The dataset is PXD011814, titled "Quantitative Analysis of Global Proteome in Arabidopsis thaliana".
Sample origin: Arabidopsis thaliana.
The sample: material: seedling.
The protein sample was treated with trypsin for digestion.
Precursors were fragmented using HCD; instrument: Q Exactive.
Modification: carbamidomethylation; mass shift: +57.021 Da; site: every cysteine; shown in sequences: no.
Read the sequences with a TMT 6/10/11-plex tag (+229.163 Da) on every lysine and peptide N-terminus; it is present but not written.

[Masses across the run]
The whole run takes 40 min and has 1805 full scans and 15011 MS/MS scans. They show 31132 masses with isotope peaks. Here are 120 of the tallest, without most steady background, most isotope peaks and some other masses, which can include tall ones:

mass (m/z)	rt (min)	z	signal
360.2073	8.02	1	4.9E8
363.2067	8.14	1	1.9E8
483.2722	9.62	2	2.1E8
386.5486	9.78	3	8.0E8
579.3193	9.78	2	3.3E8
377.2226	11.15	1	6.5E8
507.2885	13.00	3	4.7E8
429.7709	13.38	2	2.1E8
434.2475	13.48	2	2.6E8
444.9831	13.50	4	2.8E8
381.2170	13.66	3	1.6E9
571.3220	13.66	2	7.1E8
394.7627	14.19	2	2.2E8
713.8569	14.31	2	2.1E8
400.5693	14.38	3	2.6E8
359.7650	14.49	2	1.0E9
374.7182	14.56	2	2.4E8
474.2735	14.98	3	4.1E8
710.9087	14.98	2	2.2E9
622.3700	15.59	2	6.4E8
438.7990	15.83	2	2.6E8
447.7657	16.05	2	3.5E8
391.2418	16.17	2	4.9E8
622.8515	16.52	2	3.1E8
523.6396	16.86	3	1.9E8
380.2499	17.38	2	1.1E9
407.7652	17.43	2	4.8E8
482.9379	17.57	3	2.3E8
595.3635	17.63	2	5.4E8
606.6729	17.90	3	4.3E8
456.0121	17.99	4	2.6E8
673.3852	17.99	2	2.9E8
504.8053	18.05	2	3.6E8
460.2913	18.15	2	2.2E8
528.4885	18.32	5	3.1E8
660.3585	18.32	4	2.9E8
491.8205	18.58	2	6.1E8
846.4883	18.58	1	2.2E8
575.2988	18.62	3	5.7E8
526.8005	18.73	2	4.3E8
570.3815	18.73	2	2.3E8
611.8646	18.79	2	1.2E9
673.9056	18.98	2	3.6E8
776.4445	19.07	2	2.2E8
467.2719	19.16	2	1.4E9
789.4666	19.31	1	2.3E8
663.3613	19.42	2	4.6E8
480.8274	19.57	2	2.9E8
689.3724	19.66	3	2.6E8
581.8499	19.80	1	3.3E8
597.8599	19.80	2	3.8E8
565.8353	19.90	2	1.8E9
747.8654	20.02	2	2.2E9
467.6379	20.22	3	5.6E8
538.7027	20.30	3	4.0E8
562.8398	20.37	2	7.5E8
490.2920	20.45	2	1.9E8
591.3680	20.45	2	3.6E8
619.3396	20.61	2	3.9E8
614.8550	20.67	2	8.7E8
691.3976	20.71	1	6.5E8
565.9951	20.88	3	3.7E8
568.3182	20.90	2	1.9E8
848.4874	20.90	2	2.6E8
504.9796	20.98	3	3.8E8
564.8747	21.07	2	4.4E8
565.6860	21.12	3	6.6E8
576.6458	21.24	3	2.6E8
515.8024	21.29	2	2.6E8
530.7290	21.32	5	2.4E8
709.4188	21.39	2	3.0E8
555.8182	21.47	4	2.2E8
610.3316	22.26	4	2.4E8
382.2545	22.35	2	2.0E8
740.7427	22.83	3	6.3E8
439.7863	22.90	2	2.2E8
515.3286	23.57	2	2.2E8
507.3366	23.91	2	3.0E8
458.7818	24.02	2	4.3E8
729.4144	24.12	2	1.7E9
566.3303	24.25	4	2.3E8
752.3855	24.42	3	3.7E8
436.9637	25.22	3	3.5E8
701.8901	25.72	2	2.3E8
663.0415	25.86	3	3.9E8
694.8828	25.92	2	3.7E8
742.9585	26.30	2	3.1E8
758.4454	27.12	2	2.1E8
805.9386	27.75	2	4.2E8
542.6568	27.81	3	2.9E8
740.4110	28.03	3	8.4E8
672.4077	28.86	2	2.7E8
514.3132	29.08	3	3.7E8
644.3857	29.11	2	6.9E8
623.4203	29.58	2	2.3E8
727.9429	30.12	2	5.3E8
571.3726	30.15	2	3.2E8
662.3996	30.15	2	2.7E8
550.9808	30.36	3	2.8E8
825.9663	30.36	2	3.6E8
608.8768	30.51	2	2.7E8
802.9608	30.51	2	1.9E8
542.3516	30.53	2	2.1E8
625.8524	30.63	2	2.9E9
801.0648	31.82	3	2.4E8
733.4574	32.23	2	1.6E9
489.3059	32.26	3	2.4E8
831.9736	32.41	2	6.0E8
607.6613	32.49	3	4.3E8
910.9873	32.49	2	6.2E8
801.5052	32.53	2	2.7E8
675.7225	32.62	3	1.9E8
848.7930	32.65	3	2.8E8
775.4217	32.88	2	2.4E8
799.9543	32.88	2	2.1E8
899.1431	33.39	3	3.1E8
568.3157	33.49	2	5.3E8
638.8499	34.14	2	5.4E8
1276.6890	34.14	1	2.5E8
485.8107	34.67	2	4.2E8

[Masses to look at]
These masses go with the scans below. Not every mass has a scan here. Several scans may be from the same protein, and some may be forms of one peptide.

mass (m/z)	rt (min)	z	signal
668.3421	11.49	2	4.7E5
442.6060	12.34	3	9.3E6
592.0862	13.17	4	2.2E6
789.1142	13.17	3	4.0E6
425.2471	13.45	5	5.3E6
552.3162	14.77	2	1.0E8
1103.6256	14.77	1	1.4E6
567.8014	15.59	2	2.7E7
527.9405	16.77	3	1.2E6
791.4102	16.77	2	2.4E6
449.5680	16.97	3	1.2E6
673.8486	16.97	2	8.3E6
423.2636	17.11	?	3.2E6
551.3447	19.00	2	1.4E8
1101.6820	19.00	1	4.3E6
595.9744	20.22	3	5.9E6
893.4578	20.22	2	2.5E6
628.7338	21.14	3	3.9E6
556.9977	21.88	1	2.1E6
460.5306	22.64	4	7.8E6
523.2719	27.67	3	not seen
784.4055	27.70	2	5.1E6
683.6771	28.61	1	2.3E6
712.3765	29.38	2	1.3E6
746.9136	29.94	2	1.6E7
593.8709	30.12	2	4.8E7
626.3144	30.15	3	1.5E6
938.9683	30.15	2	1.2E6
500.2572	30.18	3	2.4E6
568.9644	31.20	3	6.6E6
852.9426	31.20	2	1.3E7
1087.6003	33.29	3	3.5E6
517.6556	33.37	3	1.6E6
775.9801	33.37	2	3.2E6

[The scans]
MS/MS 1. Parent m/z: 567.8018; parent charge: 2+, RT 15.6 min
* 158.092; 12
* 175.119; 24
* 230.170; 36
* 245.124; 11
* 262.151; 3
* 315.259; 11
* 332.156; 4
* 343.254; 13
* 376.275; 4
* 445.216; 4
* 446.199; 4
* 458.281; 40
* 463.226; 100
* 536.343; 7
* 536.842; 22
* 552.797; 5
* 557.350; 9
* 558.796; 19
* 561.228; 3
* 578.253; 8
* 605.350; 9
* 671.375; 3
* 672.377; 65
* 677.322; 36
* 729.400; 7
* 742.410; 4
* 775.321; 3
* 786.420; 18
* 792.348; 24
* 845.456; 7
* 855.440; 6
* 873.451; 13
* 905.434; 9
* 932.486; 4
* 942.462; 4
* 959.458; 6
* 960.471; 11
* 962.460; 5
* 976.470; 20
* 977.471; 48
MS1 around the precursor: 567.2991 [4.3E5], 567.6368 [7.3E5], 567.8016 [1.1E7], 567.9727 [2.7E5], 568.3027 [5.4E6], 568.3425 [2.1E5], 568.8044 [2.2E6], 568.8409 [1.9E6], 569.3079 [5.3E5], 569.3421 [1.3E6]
Best hit: IDVDGGSSR, probability 99%
Protein: Ras-related protein RABG3a (RABG3A, Q948K8) (or a close relative)
Assigned peaks:
- 175.119: y1
- 262.151: y2
- 463.226: y5
- 578.253: y6
- 677.322: y7
- 792.348: y8
- 343.254: b1
- 458.281: b2
- 557.350: b3
- 672.377: b4
- 729.400: b5
- 786.420: b6
- 873.451: b7
- 158.092: y1-NH3
- 245.124: y2-NH3
- 332.156: y3-NH3
- 445.216: y5-H2O
- 446.199: y5-NH3
- 561.228: y6-NH3
- 775.321: y8-NH3
- 855.440: b7-H2O
- 315.259: a1
- 845.456: a7
- 558.796: parent-H2O^2
- 230.170: intact tag

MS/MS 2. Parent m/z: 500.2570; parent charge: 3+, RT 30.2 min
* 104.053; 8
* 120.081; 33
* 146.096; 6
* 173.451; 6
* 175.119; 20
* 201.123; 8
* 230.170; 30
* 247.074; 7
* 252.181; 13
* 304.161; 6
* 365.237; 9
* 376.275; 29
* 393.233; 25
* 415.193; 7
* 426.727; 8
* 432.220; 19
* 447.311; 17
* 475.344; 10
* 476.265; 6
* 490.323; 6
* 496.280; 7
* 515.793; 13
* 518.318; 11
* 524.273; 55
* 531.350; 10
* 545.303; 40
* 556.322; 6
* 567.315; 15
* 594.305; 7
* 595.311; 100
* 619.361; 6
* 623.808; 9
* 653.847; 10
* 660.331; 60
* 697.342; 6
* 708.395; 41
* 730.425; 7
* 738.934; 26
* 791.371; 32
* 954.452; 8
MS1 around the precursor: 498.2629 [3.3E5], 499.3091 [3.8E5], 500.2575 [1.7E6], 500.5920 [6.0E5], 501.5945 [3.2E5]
Best hit: YMALMDLQER, probability 99%
Protein: NADP-dependent malic enzyme 2 (NADP-ME2, Q9LYG3) (or a close relative)
Assigned peaks:
- 175.119: y1
- 304.161: y2
- 432.220: y3
- 545.303: y4
- 660.331: y5
- 791.371: y6
- 393.233: b1
- 524.273: b2
- 595.311: b3
- 708.395: b4
- 415.193: y3-NH3
- 365.237: a1
- 496.280: a2
- 567.315: a3
- 247.074: int(MD)
- 104.053: imm M
- 230.170: intact tag

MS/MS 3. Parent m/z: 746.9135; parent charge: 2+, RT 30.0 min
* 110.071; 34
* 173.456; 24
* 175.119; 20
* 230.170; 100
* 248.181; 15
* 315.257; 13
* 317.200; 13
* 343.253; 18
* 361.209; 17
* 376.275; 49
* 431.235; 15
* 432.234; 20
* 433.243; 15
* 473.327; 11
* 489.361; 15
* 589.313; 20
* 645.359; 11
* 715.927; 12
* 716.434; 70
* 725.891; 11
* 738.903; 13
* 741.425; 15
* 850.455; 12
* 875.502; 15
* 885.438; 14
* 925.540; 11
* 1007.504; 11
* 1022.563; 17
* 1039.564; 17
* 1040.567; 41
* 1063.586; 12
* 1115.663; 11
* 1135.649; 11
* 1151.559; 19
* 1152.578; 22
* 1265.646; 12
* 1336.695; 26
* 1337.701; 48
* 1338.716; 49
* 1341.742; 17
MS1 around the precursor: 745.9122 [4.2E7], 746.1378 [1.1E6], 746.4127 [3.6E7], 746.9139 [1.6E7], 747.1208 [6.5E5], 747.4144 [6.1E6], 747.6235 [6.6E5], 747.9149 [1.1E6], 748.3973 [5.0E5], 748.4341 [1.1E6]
Best hit: no peptide assigned

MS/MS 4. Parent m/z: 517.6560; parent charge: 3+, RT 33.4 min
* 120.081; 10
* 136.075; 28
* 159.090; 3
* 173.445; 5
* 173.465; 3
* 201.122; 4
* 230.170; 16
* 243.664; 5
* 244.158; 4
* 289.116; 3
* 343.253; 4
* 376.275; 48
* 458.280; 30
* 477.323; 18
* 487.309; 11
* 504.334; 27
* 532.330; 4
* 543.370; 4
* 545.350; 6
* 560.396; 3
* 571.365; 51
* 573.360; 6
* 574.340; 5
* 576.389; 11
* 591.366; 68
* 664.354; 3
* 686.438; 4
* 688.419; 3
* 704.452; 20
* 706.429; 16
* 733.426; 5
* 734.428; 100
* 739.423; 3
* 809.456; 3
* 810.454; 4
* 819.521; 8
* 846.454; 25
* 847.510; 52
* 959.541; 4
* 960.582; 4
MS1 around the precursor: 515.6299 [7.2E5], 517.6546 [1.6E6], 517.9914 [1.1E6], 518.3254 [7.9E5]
Best hit: LDLYLLSQK, probability 99%
Protein: Dihydrolipoyllysine-residue acetyltransferase component 4 of pyruvate dehydrogenase complex, chloroplastic (LTA2, Q9SQI8)
Assigned peaks:
- 376.275: y1
- 504.334: y2
- 591.366: y3
- 704.452: y4
- 343.253: b1
- 458.280: b2
- 571.365: b3
- 734.428: b4
- 847.510: b5
- 487.309: y2-NH3
- 244.158: y2-NH3^2
- 573.360: y3-H2O
- 574.340: y3-NH3
- 686.438: y4-H2O
- 543.370: a3
- 706.429: a4
- 819.521: a5
- 201.122: int(LS)
- 136.075: imm Y
- 230.170: intact tag

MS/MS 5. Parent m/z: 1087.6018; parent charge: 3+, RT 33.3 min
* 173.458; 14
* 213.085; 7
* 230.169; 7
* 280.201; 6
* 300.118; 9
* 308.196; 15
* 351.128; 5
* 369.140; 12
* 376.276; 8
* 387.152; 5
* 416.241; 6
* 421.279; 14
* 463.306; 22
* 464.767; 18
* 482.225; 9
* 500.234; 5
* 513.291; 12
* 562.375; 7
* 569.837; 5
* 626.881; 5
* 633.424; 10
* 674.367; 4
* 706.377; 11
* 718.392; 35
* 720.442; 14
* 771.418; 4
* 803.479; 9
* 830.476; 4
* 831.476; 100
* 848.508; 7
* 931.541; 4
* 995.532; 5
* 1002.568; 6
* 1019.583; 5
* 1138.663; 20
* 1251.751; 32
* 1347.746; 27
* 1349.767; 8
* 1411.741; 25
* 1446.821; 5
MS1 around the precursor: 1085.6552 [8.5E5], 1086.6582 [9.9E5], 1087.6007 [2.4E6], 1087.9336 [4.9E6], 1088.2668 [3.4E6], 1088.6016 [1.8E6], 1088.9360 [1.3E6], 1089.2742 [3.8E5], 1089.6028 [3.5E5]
Best hit: ATTTNLPPLLPDSSIVPFTAM[+15.9949]QSAVSK, probability 90%
Protein: Dihydrolipoyllysine-residue acetyltransferase component 4 of pyruvate dehydrogenase complex, chloroplastic (LTA2, Q9SQI8)
Assigned peaks:
- 376.276: y1
- 463.306: y2
- 562.375: y3
- 720.442: y5
- 848.508: y6
- 995.532: y7
- 1411.741: y11
- 706.377: y11^2
- 718.392: b5
- 831.476: b6
- 1138.663: b9
- 1251.751: b10
- 416.241: y6-NH3^2
- 931.541: y7-CH4SO
- 1347.746: y11-CH4SO
- 1446.821: y12-CH4SO
- 803.479: a6
- 213.085: int(PD)
- 300.118: int(PDS)
- 308.196: int(LPP)
- 387.152: int(PDSS)
- 421.279: int(LPPL)
- 500.234: int(PDSSI)
- 230.169: intact tag

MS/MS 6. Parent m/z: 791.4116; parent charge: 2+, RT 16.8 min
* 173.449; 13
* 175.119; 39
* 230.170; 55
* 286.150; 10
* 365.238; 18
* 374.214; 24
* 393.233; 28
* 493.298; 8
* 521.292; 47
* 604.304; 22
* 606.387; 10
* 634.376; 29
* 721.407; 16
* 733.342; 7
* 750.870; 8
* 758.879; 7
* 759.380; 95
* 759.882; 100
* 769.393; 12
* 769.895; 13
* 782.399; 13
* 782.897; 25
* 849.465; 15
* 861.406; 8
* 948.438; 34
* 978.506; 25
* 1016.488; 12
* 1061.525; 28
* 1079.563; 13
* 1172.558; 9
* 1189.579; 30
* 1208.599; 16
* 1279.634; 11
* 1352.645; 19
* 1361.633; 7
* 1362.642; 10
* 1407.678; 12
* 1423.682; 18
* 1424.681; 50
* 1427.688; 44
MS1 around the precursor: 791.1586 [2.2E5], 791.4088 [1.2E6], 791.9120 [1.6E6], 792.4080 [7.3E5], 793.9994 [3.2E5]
Best hit: YQISQETEAQR, probability 90%
Protein: MATH domain-containing protein (At1g58270, A0A654EPE4)
Assigned peaks:
- 175.119: y1
- 374.214: y3
- 604.304: y5
- 733.342: y6
- 861.406: y7
- 948.438: y8
- 1061.525: y9
- 1189.579: y10
- 393.233: b1
- 521.292: b2
- 634.376: b3
- 721.407: b4
- 849.465: b5
- 978.506: b6
- 1079.563: b7
- 1208.599: b8
- 1279.634: b9
- 286.150: y2-NH3
- 1172.558: y10-NH3
- 365.238: a1
- 493.298: a2
- 782.399: parent-H2O^2
- 782.897: parent-NH3^2
- 230.170: intact tag

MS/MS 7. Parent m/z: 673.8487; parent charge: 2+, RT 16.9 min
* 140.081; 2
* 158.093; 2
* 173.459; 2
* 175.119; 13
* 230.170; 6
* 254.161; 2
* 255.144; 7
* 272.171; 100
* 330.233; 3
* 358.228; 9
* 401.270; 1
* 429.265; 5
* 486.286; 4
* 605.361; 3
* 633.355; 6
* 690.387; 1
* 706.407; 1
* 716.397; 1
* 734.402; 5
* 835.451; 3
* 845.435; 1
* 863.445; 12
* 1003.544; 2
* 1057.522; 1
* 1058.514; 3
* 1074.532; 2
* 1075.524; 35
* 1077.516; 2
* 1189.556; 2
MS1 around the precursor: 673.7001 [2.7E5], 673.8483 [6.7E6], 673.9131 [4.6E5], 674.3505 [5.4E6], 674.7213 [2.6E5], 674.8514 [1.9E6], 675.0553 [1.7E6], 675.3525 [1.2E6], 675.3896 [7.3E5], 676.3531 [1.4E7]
Best hit: QAGFTEPDPR, probability 99%
Protein: Bifunctional aspartokinase/homoserine dehydrogenase 1, chloroplastic (AKHSDH1, Q9SA18)
Assigned peaks:
- 175.119: y1
- 272.171: y2
- 358.228: b1
- 429.265: b2
- 486.286: b3
- 633.355: b4
- 734.402: b5
- 863.445: b6
- 1075.524: b8
- 158.093: y1-NH3
- 254.161: y2-H2O
- 255.144: y2-NH3
- 716.397: b5-H2O
- 845.435: b6-H2O
- 1057.522: b8-H2O
- 330.233: a1
- 401.270: a2
- 605.361: a4
- 706.407: a5
- 835.451: a6
- 230.170: intact tag

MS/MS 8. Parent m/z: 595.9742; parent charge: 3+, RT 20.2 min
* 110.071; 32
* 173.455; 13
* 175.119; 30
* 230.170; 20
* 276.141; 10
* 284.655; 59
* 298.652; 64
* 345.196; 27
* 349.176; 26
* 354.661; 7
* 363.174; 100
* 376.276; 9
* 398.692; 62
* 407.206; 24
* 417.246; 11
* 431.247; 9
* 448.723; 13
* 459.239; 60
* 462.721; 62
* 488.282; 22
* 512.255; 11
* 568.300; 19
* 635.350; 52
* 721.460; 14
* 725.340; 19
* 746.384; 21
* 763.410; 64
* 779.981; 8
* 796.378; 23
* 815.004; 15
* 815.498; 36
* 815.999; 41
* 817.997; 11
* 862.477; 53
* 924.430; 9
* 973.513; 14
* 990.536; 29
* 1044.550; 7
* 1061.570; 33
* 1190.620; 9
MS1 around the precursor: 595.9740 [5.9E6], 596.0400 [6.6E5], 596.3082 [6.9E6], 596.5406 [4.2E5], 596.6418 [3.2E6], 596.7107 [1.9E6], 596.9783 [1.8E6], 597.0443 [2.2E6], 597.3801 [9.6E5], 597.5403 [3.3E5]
Best hit: DNHEAQVQFALER, probability 99%
Protein: Probable methyltransferase PMT20 (At1g31850, Q9C6S7) (or a close relative)
Assigned peaks:
- 175.119: y1
- 417.246: y3
- 488.282: y4
- 635.350: y5
- 763.410: y6
- 862.477: y7
- 990.536: y8
- 1061.570: y9
- 1190.620: y10
- 345.196: b1
- 459.239: b2
- 298.652: b3^2
- 725.340: b4
- 363.174: b4^2
- 796.378: b5
- 398.692: b5^2
- 924.430: b6
- 462.721: b6^2
- 512.255: b7^2
- 746.384: y6-NH3
- 973.513: y8-NH3
- 1044.550: y9-NH3
- 354.661: b4-NH3^2
- 431.247: a2
- 568.300: a3
- 110.071: imm H
- 230.170: intact tag

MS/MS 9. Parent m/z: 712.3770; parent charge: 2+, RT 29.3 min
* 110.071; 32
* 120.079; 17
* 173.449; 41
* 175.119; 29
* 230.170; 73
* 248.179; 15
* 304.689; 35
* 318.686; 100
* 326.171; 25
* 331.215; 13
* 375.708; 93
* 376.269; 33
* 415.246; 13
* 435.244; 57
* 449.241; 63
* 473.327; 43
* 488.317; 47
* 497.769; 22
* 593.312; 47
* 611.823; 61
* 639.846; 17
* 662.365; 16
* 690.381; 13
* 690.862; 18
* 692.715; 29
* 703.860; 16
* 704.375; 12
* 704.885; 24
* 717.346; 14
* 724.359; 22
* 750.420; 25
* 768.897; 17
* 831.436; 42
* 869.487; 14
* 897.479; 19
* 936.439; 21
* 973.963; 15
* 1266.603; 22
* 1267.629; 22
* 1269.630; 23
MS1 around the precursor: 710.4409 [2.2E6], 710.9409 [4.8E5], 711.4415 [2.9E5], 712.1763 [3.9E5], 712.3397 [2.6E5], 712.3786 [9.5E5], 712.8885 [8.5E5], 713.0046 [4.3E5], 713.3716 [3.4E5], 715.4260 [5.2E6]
Best hit: TFDMPDSLIR, probability 99%
Protein: BAG family molecular chaperone regulator 7 (BAG7, Q9LVA0)
Assigned peaks:
- 175.119: y1
- 488.317: y4
- 831.436: y7
- 331.215: b1
- 593.312: b3
- 724.359: b4
- 936.439: b6
- 703.860: parent-NH3^2
- 120.079: imm F
- 230.170: intact tag

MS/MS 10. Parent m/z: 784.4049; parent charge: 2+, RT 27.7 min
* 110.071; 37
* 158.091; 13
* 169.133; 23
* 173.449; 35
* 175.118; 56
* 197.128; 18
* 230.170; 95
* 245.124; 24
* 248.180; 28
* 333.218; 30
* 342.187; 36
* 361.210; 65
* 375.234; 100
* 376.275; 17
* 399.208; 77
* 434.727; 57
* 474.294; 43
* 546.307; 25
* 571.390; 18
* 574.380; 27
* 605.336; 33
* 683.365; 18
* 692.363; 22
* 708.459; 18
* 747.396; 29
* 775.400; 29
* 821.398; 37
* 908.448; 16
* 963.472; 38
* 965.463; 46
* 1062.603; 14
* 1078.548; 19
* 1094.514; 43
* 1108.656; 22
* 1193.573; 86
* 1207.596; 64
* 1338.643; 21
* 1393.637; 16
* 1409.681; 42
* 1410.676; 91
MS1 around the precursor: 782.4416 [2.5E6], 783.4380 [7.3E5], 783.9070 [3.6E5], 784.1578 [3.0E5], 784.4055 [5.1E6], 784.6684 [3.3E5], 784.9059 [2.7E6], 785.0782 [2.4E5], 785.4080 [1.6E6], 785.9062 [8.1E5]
Best hit: MLMSESGIDLSR, probability 99%
Protein: Bifunctional aspartokinase/homoserine dehydrogenase 1, chloroplastic (AKHSDH1, Q9SA18)
Assigned peaks:
- 175.118: y1
- 375.234: y3
- 747.396: y7
- 963.472: y9
- 1094.514: y10
- 1207.596: y11
- 361.210: b1
- 474.294: b2
- 605.336: b3
- 692.363: b4
- 908.448: b6
- 965.463: b7
- 1078.548: b8
- 1193.573: b9
- 158.091: y1-NH3
- 245.124: y2-NH3
- 333.218: a1
- 775.400: parent-H2O^2
- 230.170: intact tag

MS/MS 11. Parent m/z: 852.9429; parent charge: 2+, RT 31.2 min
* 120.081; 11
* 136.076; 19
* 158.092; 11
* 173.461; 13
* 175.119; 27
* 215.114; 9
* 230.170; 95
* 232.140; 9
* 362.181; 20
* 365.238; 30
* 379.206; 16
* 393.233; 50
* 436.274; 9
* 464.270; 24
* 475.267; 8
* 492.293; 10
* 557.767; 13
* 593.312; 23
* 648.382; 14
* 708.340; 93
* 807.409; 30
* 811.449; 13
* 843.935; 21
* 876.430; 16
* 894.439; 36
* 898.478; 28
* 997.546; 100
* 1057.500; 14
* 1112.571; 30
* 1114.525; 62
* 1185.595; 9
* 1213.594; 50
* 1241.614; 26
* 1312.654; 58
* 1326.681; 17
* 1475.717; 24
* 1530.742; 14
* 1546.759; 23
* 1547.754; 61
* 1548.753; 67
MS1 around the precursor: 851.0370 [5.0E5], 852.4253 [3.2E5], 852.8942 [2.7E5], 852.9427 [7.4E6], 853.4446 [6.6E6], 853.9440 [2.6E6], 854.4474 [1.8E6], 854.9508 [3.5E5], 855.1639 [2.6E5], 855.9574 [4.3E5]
Best hit: YAEDVSYGVIFGR, probability 99%
Protein: Leucine aminopeptidase 1 (LAP1, P30184)
Assigned peaks:
- 175.119: y1
- 232.140: y2
- 379.206: y3
- 492.293: y4
- 648.382: y6
- 811.449: y7
- 898.478: y8
- 997.546: y9
- 1112.571: y10
- 1241.614: y11
- 1312.654: y12
- 393.233: b1
- 464.270: b2
- 593.312: b3
- 708.340: b4
- 807.409: b5
- 894.439: b6
- 1057.500: b7
- 1114.525: b8
- 1213.594: b9
- 1326.681: b10
- 158.092: y1-NH3
- 215.114: y2-NH3
- 362.181: y3-NH3
- 475.267: y4-NH3
- 876.430: b6-H2O
- 365.238: a1
- 436.274: a2
- 1185.595: a9
- 843.935: parent-H2O^2
- 120.081: imm F
- 136.076: imm Y
- 230.170: intact tag

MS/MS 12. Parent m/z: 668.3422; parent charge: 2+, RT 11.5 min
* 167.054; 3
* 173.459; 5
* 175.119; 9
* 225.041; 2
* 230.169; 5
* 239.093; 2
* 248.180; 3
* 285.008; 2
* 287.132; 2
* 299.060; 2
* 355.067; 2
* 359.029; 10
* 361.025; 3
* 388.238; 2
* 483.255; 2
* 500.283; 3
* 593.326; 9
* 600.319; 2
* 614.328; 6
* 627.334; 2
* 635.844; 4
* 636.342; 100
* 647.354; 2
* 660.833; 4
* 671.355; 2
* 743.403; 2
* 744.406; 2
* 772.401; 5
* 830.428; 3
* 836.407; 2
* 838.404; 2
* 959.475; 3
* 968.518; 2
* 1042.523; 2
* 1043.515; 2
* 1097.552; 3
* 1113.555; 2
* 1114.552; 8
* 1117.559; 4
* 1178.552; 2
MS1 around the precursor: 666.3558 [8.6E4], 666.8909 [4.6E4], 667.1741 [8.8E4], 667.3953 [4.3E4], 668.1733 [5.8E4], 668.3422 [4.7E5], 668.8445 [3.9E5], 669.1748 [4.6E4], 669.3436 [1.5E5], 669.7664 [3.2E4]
Best hit: M[+15.9949]ESAATPVER, probability 90%
Protein: ADP-ribosylation factor GTPase-activating protein AGD5 (AGD5, Q9FL69)
Assigned peaks:
- 175.119: y1
- 500.283: y4
- 743.403: y7
- 830.428: y8
- 959.475: y9
- 836.407: b6
- 287.132: y2-NH3
- 483.255: y4-NH3
- 600.319: b4-CH4SO
- 671.355: b5-CH4SO
- 772.401: b6-CH4SO
- 968.518: b8-CH4SO
- 636.342: parent-CH4SO^2
- 230.169: intact tag

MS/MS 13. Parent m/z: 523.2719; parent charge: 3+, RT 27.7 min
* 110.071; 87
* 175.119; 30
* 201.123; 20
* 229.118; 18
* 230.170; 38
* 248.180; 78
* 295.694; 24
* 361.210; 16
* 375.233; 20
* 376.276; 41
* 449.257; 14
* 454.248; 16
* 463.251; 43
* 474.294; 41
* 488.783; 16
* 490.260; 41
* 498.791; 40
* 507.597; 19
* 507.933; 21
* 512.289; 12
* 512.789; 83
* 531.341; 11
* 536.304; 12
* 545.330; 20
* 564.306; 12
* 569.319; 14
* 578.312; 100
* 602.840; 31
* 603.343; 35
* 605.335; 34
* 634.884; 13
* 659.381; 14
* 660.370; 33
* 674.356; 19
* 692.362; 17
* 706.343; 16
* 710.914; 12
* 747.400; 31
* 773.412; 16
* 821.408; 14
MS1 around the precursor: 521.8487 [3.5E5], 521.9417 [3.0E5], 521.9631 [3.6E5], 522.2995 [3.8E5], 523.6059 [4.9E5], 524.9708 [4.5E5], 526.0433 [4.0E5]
Same neutral mass as scan 10, at another charge and at about the same time. Shared peaks include scan 10's b1, b2, b3, b4, y1, y3 and y7.
Best hit: MLMSESGIDLSR, probability 99%
Protein: Bifunctional aspartokinase/homoserine dehydrogenase 1, chloroplastic (AKHSDH1, Q9SA18)
Assigned peaks:
- 175.119: y1
- 375.233: y3
- 490.260: y4
- 603.343: y5
- 660.370: y6
- 747.400: y7
- 361.210: b1
- 474.294: b2
- 605.335: b3
- 692.362: b4
- 821.408: b5
- 674.356: b4-H2O
- 230.170: intact tag

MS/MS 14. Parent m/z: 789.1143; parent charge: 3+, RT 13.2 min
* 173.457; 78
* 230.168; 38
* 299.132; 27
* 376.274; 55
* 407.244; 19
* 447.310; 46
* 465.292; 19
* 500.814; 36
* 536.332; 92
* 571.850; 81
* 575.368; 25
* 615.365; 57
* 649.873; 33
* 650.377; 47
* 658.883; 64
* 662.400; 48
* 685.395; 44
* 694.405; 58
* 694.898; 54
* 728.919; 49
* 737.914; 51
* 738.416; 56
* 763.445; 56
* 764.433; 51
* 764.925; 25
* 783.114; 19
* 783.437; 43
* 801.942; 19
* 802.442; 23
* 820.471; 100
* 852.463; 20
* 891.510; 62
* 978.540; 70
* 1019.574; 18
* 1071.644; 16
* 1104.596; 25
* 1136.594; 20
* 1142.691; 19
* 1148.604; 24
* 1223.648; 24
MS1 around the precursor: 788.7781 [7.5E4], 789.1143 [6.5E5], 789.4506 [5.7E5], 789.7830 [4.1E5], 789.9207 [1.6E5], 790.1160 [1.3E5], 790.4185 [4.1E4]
Best hit: SKPASAAASSASAGTSQAK, probability 99%
Protein: Ubiquitin receptor RAD23c (RAD23C, Q84L31)
Assigned peaks:
- 376.274: y1
- 447.310: y2
- 575.368: y3
- 662.400: y4
- 763.445: y5
- 820.471: y6
- 891.510: y7
- 978.540: y8
- 1136.594: y10
- 1223.648: y11
- 465.292: b5^2
- 500.814: b6^2
- 1071.644: b7
- 536.332: b7^2
- 1142.691: b8
- 571.850: b8^2
- 615.365: b9^2
- 658.883: b10^2
- 694.405: b11^2
- 737.914: b12^2
- 801.942: b14^2
- 852.463: b15^2
- 649.873: b10-H2O^2
- 650.377: b10-NH3^2
- 685.395: b11-H2O^2
- 728.919: b12-H2O^2
- 764.433: b13-H2O^2
- 764.925: b13-NH3^2
- 783.114: parent-H2O^3
- 783.437: parent-NH3^3
- 230.168: intact tag
- 738.416: b12^2 isotope
- 802.442: b14^2 isotope

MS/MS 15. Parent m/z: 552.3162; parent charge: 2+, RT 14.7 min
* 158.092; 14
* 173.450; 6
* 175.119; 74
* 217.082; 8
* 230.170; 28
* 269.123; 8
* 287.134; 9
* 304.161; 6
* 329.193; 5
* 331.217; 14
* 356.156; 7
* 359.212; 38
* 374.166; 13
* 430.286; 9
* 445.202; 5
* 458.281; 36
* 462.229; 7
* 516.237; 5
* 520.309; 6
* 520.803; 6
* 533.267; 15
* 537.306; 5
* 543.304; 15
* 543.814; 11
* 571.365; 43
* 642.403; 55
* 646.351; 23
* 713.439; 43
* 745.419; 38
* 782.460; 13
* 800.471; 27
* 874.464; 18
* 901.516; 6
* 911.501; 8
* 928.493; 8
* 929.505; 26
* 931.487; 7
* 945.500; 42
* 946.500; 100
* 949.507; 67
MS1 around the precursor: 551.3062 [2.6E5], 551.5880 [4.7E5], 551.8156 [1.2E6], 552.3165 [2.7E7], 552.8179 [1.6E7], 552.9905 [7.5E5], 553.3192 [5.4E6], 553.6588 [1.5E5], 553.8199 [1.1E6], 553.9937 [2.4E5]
Best hit: EVIAASER, probability 99%
Protein: Leucine aminopeptidase 1 (LAP1, P30184) (or a close relative)
Assigned peaks:
- 175.119: y1
- 304.161: y2
- 462.229: y4
- 533.267: y5
- 646.351: y6
- 745.419: y7
- 359.212: b1
- 458.281: b2
- 571.365: b3
- 642.403: b4
- 713.439: b5
- 800.471: b6
- 929.505: b7
- 158.092: y1-NH3
- 287.134: y2-NH3
- 374.166: y3-NH3
- 445.202: y4-NH3
- 516.237: y5-NH3
- 782.460: b6-H2O
- 911.501: b7-H2O
- 331.217: a1
- 430.286: a2
- 901.516: a7
- 217.082: int(SE)
- 230.170: intact tag

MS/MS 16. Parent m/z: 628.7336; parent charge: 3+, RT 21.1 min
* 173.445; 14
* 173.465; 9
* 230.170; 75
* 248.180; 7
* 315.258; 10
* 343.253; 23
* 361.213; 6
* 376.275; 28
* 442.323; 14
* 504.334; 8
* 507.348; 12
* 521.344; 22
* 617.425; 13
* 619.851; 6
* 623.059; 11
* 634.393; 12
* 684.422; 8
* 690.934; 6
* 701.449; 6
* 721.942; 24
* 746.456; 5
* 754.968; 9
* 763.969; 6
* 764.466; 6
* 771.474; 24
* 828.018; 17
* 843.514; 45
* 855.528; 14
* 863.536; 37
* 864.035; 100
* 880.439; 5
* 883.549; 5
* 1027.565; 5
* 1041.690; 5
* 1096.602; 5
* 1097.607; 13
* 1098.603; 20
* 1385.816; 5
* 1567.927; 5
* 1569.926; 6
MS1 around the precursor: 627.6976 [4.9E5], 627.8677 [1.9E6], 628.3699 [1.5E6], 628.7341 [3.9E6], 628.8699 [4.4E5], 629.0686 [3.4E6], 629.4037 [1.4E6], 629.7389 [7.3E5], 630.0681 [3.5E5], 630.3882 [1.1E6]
Best hit: LVGANKPELQK, probability 99%
Protein: Thioredoxin H9 (TRX9, Q9C9Y6)
Assigned peaks:
- 376.275: y1
- 504.334: y2
- 617.425: y3
- 746.456: y4
- 843.514: y5
- 721.942: y9^2
- 771.474: y10^2
- 343.253: b1
- 442.323: b2
- 684.422: b5
- 1041.690: b6
- 521.344: b6^2
- 634.393: b8^2
- 690.934: b9^2
- 754.968: b10^2
- 315.258: a1
- 623.059: parent-NH3^3
- 230.170: intact tag

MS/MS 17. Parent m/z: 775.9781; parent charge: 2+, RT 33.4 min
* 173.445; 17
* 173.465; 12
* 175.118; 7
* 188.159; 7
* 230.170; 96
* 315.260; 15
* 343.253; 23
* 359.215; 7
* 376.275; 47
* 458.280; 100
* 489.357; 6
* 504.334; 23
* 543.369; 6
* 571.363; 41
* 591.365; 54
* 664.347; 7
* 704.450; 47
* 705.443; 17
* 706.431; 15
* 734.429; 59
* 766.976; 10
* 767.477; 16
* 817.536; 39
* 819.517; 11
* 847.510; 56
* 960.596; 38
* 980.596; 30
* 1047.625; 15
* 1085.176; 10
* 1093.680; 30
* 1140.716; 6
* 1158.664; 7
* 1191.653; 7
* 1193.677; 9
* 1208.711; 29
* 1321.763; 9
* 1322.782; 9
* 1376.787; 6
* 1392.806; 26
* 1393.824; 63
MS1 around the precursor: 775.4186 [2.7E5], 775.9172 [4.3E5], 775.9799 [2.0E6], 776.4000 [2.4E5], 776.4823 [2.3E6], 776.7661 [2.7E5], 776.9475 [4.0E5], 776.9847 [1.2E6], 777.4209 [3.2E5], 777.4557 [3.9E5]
The same neutral mass as scan 4, at another charge and at about the same time. Shared peaks include scan 4's b2, b3, b4, b5, y1, y2, y3 and y4.
Best hit: LDLYLLSQK, probability 99%
Protein: Dihydrolipoyllysine-residue acetyltransferase component 4 of pyruvate dehydrogenase complex, chloroplastic (LTA2, Q9SQI8)
Assigned peaks:
- 376.275: y1
- 504.334: y2
- 591.365: y3
- 704.450: y4
- 817.536: y5
- 980.596: y6
- 1093.680: y7
- 1208.711: y8
- 343.253: b1
- 458.280: b2
- 571.363: b3
- 734.429: b4
- 847.510: b5
- 960.596: b6
- 1047.625: b7
- 1158.664: b8-NH3
- 315.260: a1
- 543.369: a3
- 706.431: a4
- 819.517: a5
- 766.976: parent-H2O^2
- 230.170: intact tag
- 767.477: parent-H2O^2 isotope

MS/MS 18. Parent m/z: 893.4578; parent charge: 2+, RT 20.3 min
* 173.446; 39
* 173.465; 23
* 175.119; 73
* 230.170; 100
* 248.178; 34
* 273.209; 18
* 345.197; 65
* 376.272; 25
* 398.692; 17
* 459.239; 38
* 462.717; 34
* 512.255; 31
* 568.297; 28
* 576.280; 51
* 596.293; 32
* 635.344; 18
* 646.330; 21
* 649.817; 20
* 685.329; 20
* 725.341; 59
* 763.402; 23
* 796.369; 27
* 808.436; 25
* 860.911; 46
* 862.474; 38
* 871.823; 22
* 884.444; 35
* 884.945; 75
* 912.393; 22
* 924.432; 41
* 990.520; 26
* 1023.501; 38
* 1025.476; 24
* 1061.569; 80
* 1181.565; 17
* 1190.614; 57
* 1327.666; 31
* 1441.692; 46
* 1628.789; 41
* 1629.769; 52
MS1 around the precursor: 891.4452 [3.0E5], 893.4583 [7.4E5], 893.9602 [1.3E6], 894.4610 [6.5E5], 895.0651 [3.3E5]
The same neutral mass as scan 8, at another charge and at about the same time. Recurring here: scan 8's b7^2, y1, y5, y6, y7, y8, y9 and y10.
Best hit: DNHEAQVQFALER, probability 99%
Protein: Probable methyltransferase PMT20 (At1g31850, Q9C6S7) (or a close relative)
Assigned peaks:
- 175.119: y1
- 635.344: y5
- 763.402: y6
- 862.474: y7
- 990.520: y8
- 1061.569: y9
- 1190.614: y10
- 1327.666: y11
- 1441.692: y12
- 345.197: b1
- 459.239: b2
- 596.293: b3
- 725.341: b4
- 796.369: b5
- 924.432: b6
- 462.717: b6^2
- 1023.501: b7
- 512.255: b7^2
- 576.280: b8^2
- 649.817: b9^2
- 685.329: b10^2
- 568.297: a3
- 884.444: parent-H2O^2
- 884.945: parent-NH3^2
- 230.170: intact tag

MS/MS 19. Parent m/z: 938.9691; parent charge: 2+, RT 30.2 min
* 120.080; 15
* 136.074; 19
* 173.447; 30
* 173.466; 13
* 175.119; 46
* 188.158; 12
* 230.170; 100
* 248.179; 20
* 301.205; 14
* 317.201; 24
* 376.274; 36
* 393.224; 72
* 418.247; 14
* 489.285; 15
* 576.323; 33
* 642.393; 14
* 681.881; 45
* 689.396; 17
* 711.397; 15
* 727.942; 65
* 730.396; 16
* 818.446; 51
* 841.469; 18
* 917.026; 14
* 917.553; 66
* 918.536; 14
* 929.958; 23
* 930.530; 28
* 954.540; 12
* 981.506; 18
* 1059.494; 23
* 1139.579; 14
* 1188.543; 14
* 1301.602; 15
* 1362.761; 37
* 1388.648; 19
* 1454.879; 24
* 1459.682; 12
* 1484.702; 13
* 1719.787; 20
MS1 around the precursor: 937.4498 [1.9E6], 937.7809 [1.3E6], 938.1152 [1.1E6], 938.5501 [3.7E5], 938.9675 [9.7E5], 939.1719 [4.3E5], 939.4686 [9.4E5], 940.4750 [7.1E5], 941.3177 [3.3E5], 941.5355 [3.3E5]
Best hit: STASLEYTGMVDAFR, probability 99%
Protein: Mitochondrial adenine nucleotide transporter ADNT1 (ADNT1, O04619)
Assigned peaks:
- 175.119: y1
- 393.224: y3
- 1059.494: y9
- 1188.543: y10
- 1301.602: y11
- 1388.648: y12
- 1459.682: y13
- 317.201: b1
- 418.247: b2
- 489.285: b3
- 576.323: b4
- 689.396: b5
- 818.446: b6
- 981.506: b7
- 1139.579: b9
- 1484.702: b12
- 929.958: parent-H2O^2
- 120.080: imm F
- 136.074: imm Y
- 230.170: intact tag

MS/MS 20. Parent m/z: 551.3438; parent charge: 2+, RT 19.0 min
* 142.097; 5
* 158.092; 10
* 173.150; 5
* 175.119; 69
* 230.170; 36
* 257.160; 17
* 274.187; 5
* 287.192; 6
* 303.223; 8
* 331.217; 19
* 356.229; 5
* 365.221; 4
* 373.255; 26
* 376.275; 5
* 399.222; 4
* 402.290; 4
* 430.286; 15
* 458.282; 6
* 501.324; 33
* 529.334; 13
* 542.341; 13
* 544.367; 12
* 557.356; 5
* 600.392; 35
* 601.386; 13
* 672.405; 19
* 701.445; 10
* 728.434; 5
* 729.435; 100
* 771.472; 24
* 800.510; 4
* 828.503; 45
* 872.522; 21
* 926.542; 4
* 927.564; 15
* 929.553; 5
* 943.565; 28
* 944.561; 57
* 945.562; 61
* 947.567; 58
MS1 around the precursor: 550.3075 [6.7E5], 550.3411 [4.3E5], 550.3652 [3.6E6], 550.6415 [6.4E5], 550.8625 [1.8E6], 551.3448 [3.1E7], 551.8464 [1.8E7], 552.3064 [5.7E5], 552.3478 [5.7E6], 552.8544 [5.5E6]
Best hit: TVAVEVVR, probability 99%
Protein: Small ribosomal subunit protein uS17c (RPS17, P16180)
Assigned peaks:
- 175.119: y1
- 274.187: y2
- 373.255: y3
- 672.405: y6
- 771.472: y7
- 331.217: b1
- 430.286: b2
- 501.324: b3
- 600.392: b4
- 729.435: b5
- 828.503: b6
- 927.564: b7
- 158.092: y1-NH3
- 257.160: y2-NH3
- 356.229: y3-NH3
- 303.223: a1
- 402.290: a2
- 800.510: a6
- 542.341: parent-H2O^2
- 399.222: int(VAVE)
- 230.170: intact tag

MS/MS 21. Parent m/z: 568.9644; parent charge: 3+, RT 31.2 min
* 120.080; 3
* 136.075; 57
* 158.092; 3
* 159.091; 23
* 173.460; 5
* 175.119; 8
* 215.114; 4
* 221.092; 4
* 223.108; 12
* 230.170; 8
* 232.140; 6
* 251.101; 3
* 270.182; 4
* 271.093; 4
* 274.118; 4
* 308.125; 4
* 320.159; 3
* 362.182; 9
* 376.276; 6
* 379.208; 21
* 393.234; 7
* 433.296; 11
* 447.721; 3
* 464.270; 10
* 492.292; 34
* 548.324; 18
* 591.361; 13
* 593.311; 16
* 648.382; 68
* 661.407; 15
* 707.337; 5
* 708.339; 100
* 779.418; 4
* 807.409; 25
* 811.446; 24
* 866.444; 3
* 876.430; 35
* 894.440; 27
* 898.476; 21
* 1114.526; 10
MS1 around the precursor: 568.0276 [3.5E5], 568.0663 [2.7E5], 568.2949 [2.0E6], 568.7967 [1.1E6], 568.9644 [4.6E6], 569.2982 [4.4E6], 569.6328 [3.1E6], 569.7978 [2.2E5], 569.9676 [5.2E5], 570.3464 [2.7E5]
Same neutral mass as scan 11, in a different charge state and at about the same time. Shared peaks include that scan's b8, y1, y2, y3, y4, y6, y7 and y8.
Best hit: YAEDVSYGVIFGR, probability 99%
Protein: Leucine aminopeptidase 1 (LAP1, P30184)
Assigned peaks:
- 175.119: y1
- 232.140: y2
- 379.208: y3
- 492.292: y4
- 591.361: y5
- 648.382: y6
- 811.446: y7
- 898.476: y8
- 393.234: b1
- 464.270: b2
- 593.311: b3
- 708.339: b4
- 807.409: b5
- 894.440: b6
- 1114.526: b8
- 158.092: y1-NH3
- 215.114: y2-NH3
- 362.182: y3-NH3
- 876.430: b6-H2O
- 779.418: a5
- 866.444: a6
- 221.092: int(YG)
- 223.108: int(SY-CO)
- 251.101: int(SY)
- 270.182: int(GVI)
- 308.125: int(SYG)
- 320.159: int(YGV)
- 120.080: imm F
- 136.075: imm Y
- 230.170: intact tag

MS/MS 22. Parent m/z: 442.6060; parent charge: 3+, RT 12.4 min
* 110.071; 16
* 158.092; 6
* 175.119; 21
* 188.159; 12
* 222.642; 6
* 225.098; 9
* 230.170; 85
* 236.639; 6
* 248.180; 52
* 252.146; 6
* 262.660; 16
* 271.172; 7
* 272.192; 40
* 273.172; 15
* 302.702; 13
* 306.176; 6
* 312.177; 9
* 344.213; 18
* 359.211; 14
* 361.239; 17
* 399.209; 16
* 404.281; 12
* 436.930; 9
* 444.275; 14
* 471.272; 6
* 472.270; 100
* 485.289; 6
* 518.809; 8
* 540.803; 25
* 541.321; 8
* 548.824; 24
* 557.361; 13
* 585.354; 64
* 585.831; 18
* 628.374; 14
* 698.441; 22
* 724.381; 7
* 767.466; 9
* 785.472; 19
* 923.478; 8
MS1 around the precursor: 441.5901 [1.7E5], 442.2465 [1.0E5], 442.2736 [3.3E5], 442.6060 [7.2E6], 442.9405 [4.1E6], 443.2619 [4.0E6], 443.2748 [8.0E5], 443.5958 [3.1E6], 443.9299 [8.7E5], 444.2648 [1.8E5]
Best hit: not identified

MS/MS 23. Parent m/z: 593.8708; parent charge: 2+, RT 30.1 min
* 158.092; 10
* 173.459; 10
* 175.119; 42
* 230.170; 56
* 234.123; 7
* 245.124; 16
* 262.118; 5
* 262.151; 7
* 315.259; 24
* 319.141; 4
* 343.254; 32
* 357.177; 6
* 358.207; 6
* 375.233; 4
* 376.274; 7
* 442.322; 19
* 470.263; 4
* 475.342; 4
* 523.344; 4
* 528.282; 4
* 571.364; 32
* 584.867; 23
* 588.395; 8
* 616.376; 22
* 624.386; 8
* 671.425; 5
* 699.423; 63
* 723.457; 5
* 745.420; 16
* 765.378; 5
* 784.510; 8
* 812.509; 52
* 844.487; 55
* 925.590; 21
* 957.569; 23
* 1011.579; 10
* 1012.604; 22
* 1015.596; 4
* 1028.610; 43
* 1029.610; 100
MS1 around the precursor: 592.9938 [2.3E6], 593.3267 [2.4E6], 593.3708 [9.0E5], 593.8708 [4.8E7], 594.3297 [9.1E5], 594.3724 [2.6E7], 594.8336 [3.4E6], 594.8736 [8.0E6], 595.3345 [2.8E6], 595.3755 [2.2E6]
Best hit: IVEQLLSR, probability 50%; LVEQILSR, probability 50%
The sequence fits with Ile and with Leu.
Protein: Uncharacterized protein At2g34460, chloroplastic (At2g34460, Q8H124)
Assigned peaks, taking the likeliest candidate:
- 175.119: y1
- 262.151: y2
- 375.233: y3
- 616.376: y5
- 745.420: y6
- 844.487: y7
- 343.254: b1
- 442.322: b2
- 571.364: b3
- 699.423: b4
- 812.509: b5
- 925.590: b6
- 158.092: y1-NH3
- 245.124: y2-NH3
- 358.207: y3-NH3
- 315.259: a1
- 671.425: a4
- 784.510: a5
- 584.867: parent-H2O^2
- 357.177: int(VEQ)
- 470.263: int(VEQL)
- 230.170: intact tag

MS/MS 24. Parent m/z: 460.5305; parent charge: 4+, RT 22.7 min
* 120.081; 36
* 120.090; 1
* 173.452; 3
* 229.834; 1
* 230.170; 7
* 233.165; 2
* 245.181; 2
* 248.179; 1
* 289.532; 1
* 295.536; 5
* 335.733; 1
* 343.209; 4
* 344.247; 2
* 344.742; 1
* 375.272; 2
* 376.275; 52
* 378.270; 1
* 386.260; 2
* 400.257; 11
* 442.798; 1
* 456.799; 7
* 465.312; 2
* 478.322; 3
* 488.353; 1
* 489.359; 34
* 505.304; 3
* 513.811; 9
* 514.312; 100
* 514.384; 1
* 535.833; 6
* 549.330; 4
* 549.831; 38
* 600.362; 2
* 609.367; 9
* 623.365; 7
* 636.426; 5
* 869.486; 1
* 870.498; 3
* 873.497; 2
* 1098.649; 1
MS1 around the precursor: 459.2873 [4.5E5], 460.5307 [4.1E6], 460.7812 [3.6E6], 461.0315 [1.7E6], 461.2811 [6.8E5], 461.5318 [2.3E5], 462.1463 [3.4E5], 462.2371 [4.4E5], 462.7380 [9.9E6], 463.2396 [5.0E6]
Best hit: unknown

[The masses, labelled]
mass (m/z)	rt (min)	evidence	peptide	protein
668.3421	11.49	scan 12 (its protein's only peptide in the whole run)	M[+15.9949]ESAATPVER	AGD5 (rests on one peptide)
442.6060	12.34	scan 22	unassigned	-
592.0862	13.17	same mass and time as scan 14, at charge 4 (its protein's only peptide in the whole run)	SKPASAAASSASAGTSQAK	RAD23C (rests on one peptide)
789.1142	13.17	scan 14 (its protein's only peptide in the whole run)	SKPASAAASSASAGTSQAK	RAD23C (rests on one peptide)
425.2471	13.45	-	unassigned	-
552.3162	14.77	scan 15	EVIAASER	LAP1 (or a close relative)
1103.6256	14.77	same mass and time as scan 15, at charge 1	EVIAASER	LAP1 (or a close relative)
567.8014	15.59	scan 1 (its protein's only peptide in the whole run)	IDVDGGSSR	RABG3A (or a close relative) (rests on one peptide)
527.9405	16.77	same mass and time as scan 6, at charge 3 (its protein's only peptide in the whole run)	YQISQETEAQR	MATH domain-containing protein (A0A654EPE4) (rests on one peptide)
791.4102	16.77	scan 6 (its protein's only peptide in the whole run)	YQISQETEAQR	MATH domain-containing protein (A0A654EPE4) (rests on one peptide)
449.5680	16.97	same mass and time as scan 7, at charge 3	QAGFTEPDPR	AKHSDH1
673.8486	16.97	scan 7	QAGFTEPDPR	AKHSDH1
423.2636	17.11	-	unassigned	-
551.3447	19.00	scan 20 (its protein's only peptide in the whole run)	TVAVEVVR	RPS17 (rests on one peptide)
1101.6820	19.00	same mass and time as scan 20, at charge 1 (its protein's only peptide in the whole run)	TVAVEVVR	RPS17 (rests on one peptide)
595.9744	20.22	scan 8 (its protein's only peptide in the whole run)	DNHEAQVQFALER	At1g31850 (or a close relative) (rests on one peptide)
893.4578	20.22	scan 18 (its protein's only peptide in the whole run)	DNHEAQVQFALER	At1g31850 (or a close relative) (rests on one peptide)
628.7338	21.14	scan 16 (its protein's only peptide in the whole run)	LVGANKPELQK	TRX9 (rests on one peptide)
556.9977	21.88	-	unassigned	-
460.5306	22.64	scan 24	unassigned	-
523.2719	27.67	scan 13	MLMSESGIDLSR	AKHSDH1
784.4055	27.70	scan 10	MLMSESGIDLSR	AKHSDH1
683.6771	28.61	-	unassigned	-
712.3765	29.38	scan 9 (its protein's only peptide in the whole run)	TFDMPDSLIR	BAG7 (rests on one peptide)
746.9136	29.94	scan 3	unassigned	-
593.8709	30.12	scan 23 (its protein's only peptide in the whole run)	IVEQLLSR (I or L uncertain)	At2g34460 (rests on one peptide)
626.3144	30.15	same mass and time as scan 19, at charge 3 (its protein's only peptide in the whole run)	STASLEYTGMVDAFR	ADNT1 (rests on one peptide)
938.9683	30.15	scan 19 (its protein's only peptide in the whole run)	STASLEYTGMVDAFR	ADNT1 (rests on one peptide)
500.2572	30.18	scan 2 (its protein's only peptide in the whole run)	YMALMDLQER	NADP-ME2 (or a close relative) (rests on one peptide)
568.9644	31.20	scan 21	YAEDVSYGVIFGR	LAP1
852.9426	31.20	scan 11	YAEDVSYGVIFGR	LAP1
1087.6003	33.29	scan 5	ATTTNLPPLLPDSSIVPFTAM[+15.9949]QSAVSK	LTA2
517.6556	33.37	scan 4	LDLYLLSQK	LTA2
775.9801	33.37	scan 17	LDLYLLSQK	LTA2

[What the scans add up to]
- Scans 4, 5 and 17: 2 peptides of Dihydrolipoyllysine-residue acetyltransferase component 4 of pyruvate dehydrogenase complex, chloroplastic (LTA2, Q9SQI8). These scans cover residues 247-273 and 366-374 of its 480 residues.
- Scans 7, 10 and 13: 2 peptides of Bifunctional aspartokinase/homoserine dehydrogenase 1, chloroplastic (AKHSDH1, Q9SA18). These scans cover residues 597-608 and 751-760 of its 911 residues.
- Scans 11, 15 and 21: 2 peptides of Leucine aminopeptidase 1 (LAP1, P30184). These scans cover residues 194-206 and 426-433 of its 520 residues. 1 of the peptides could also come from a close relative.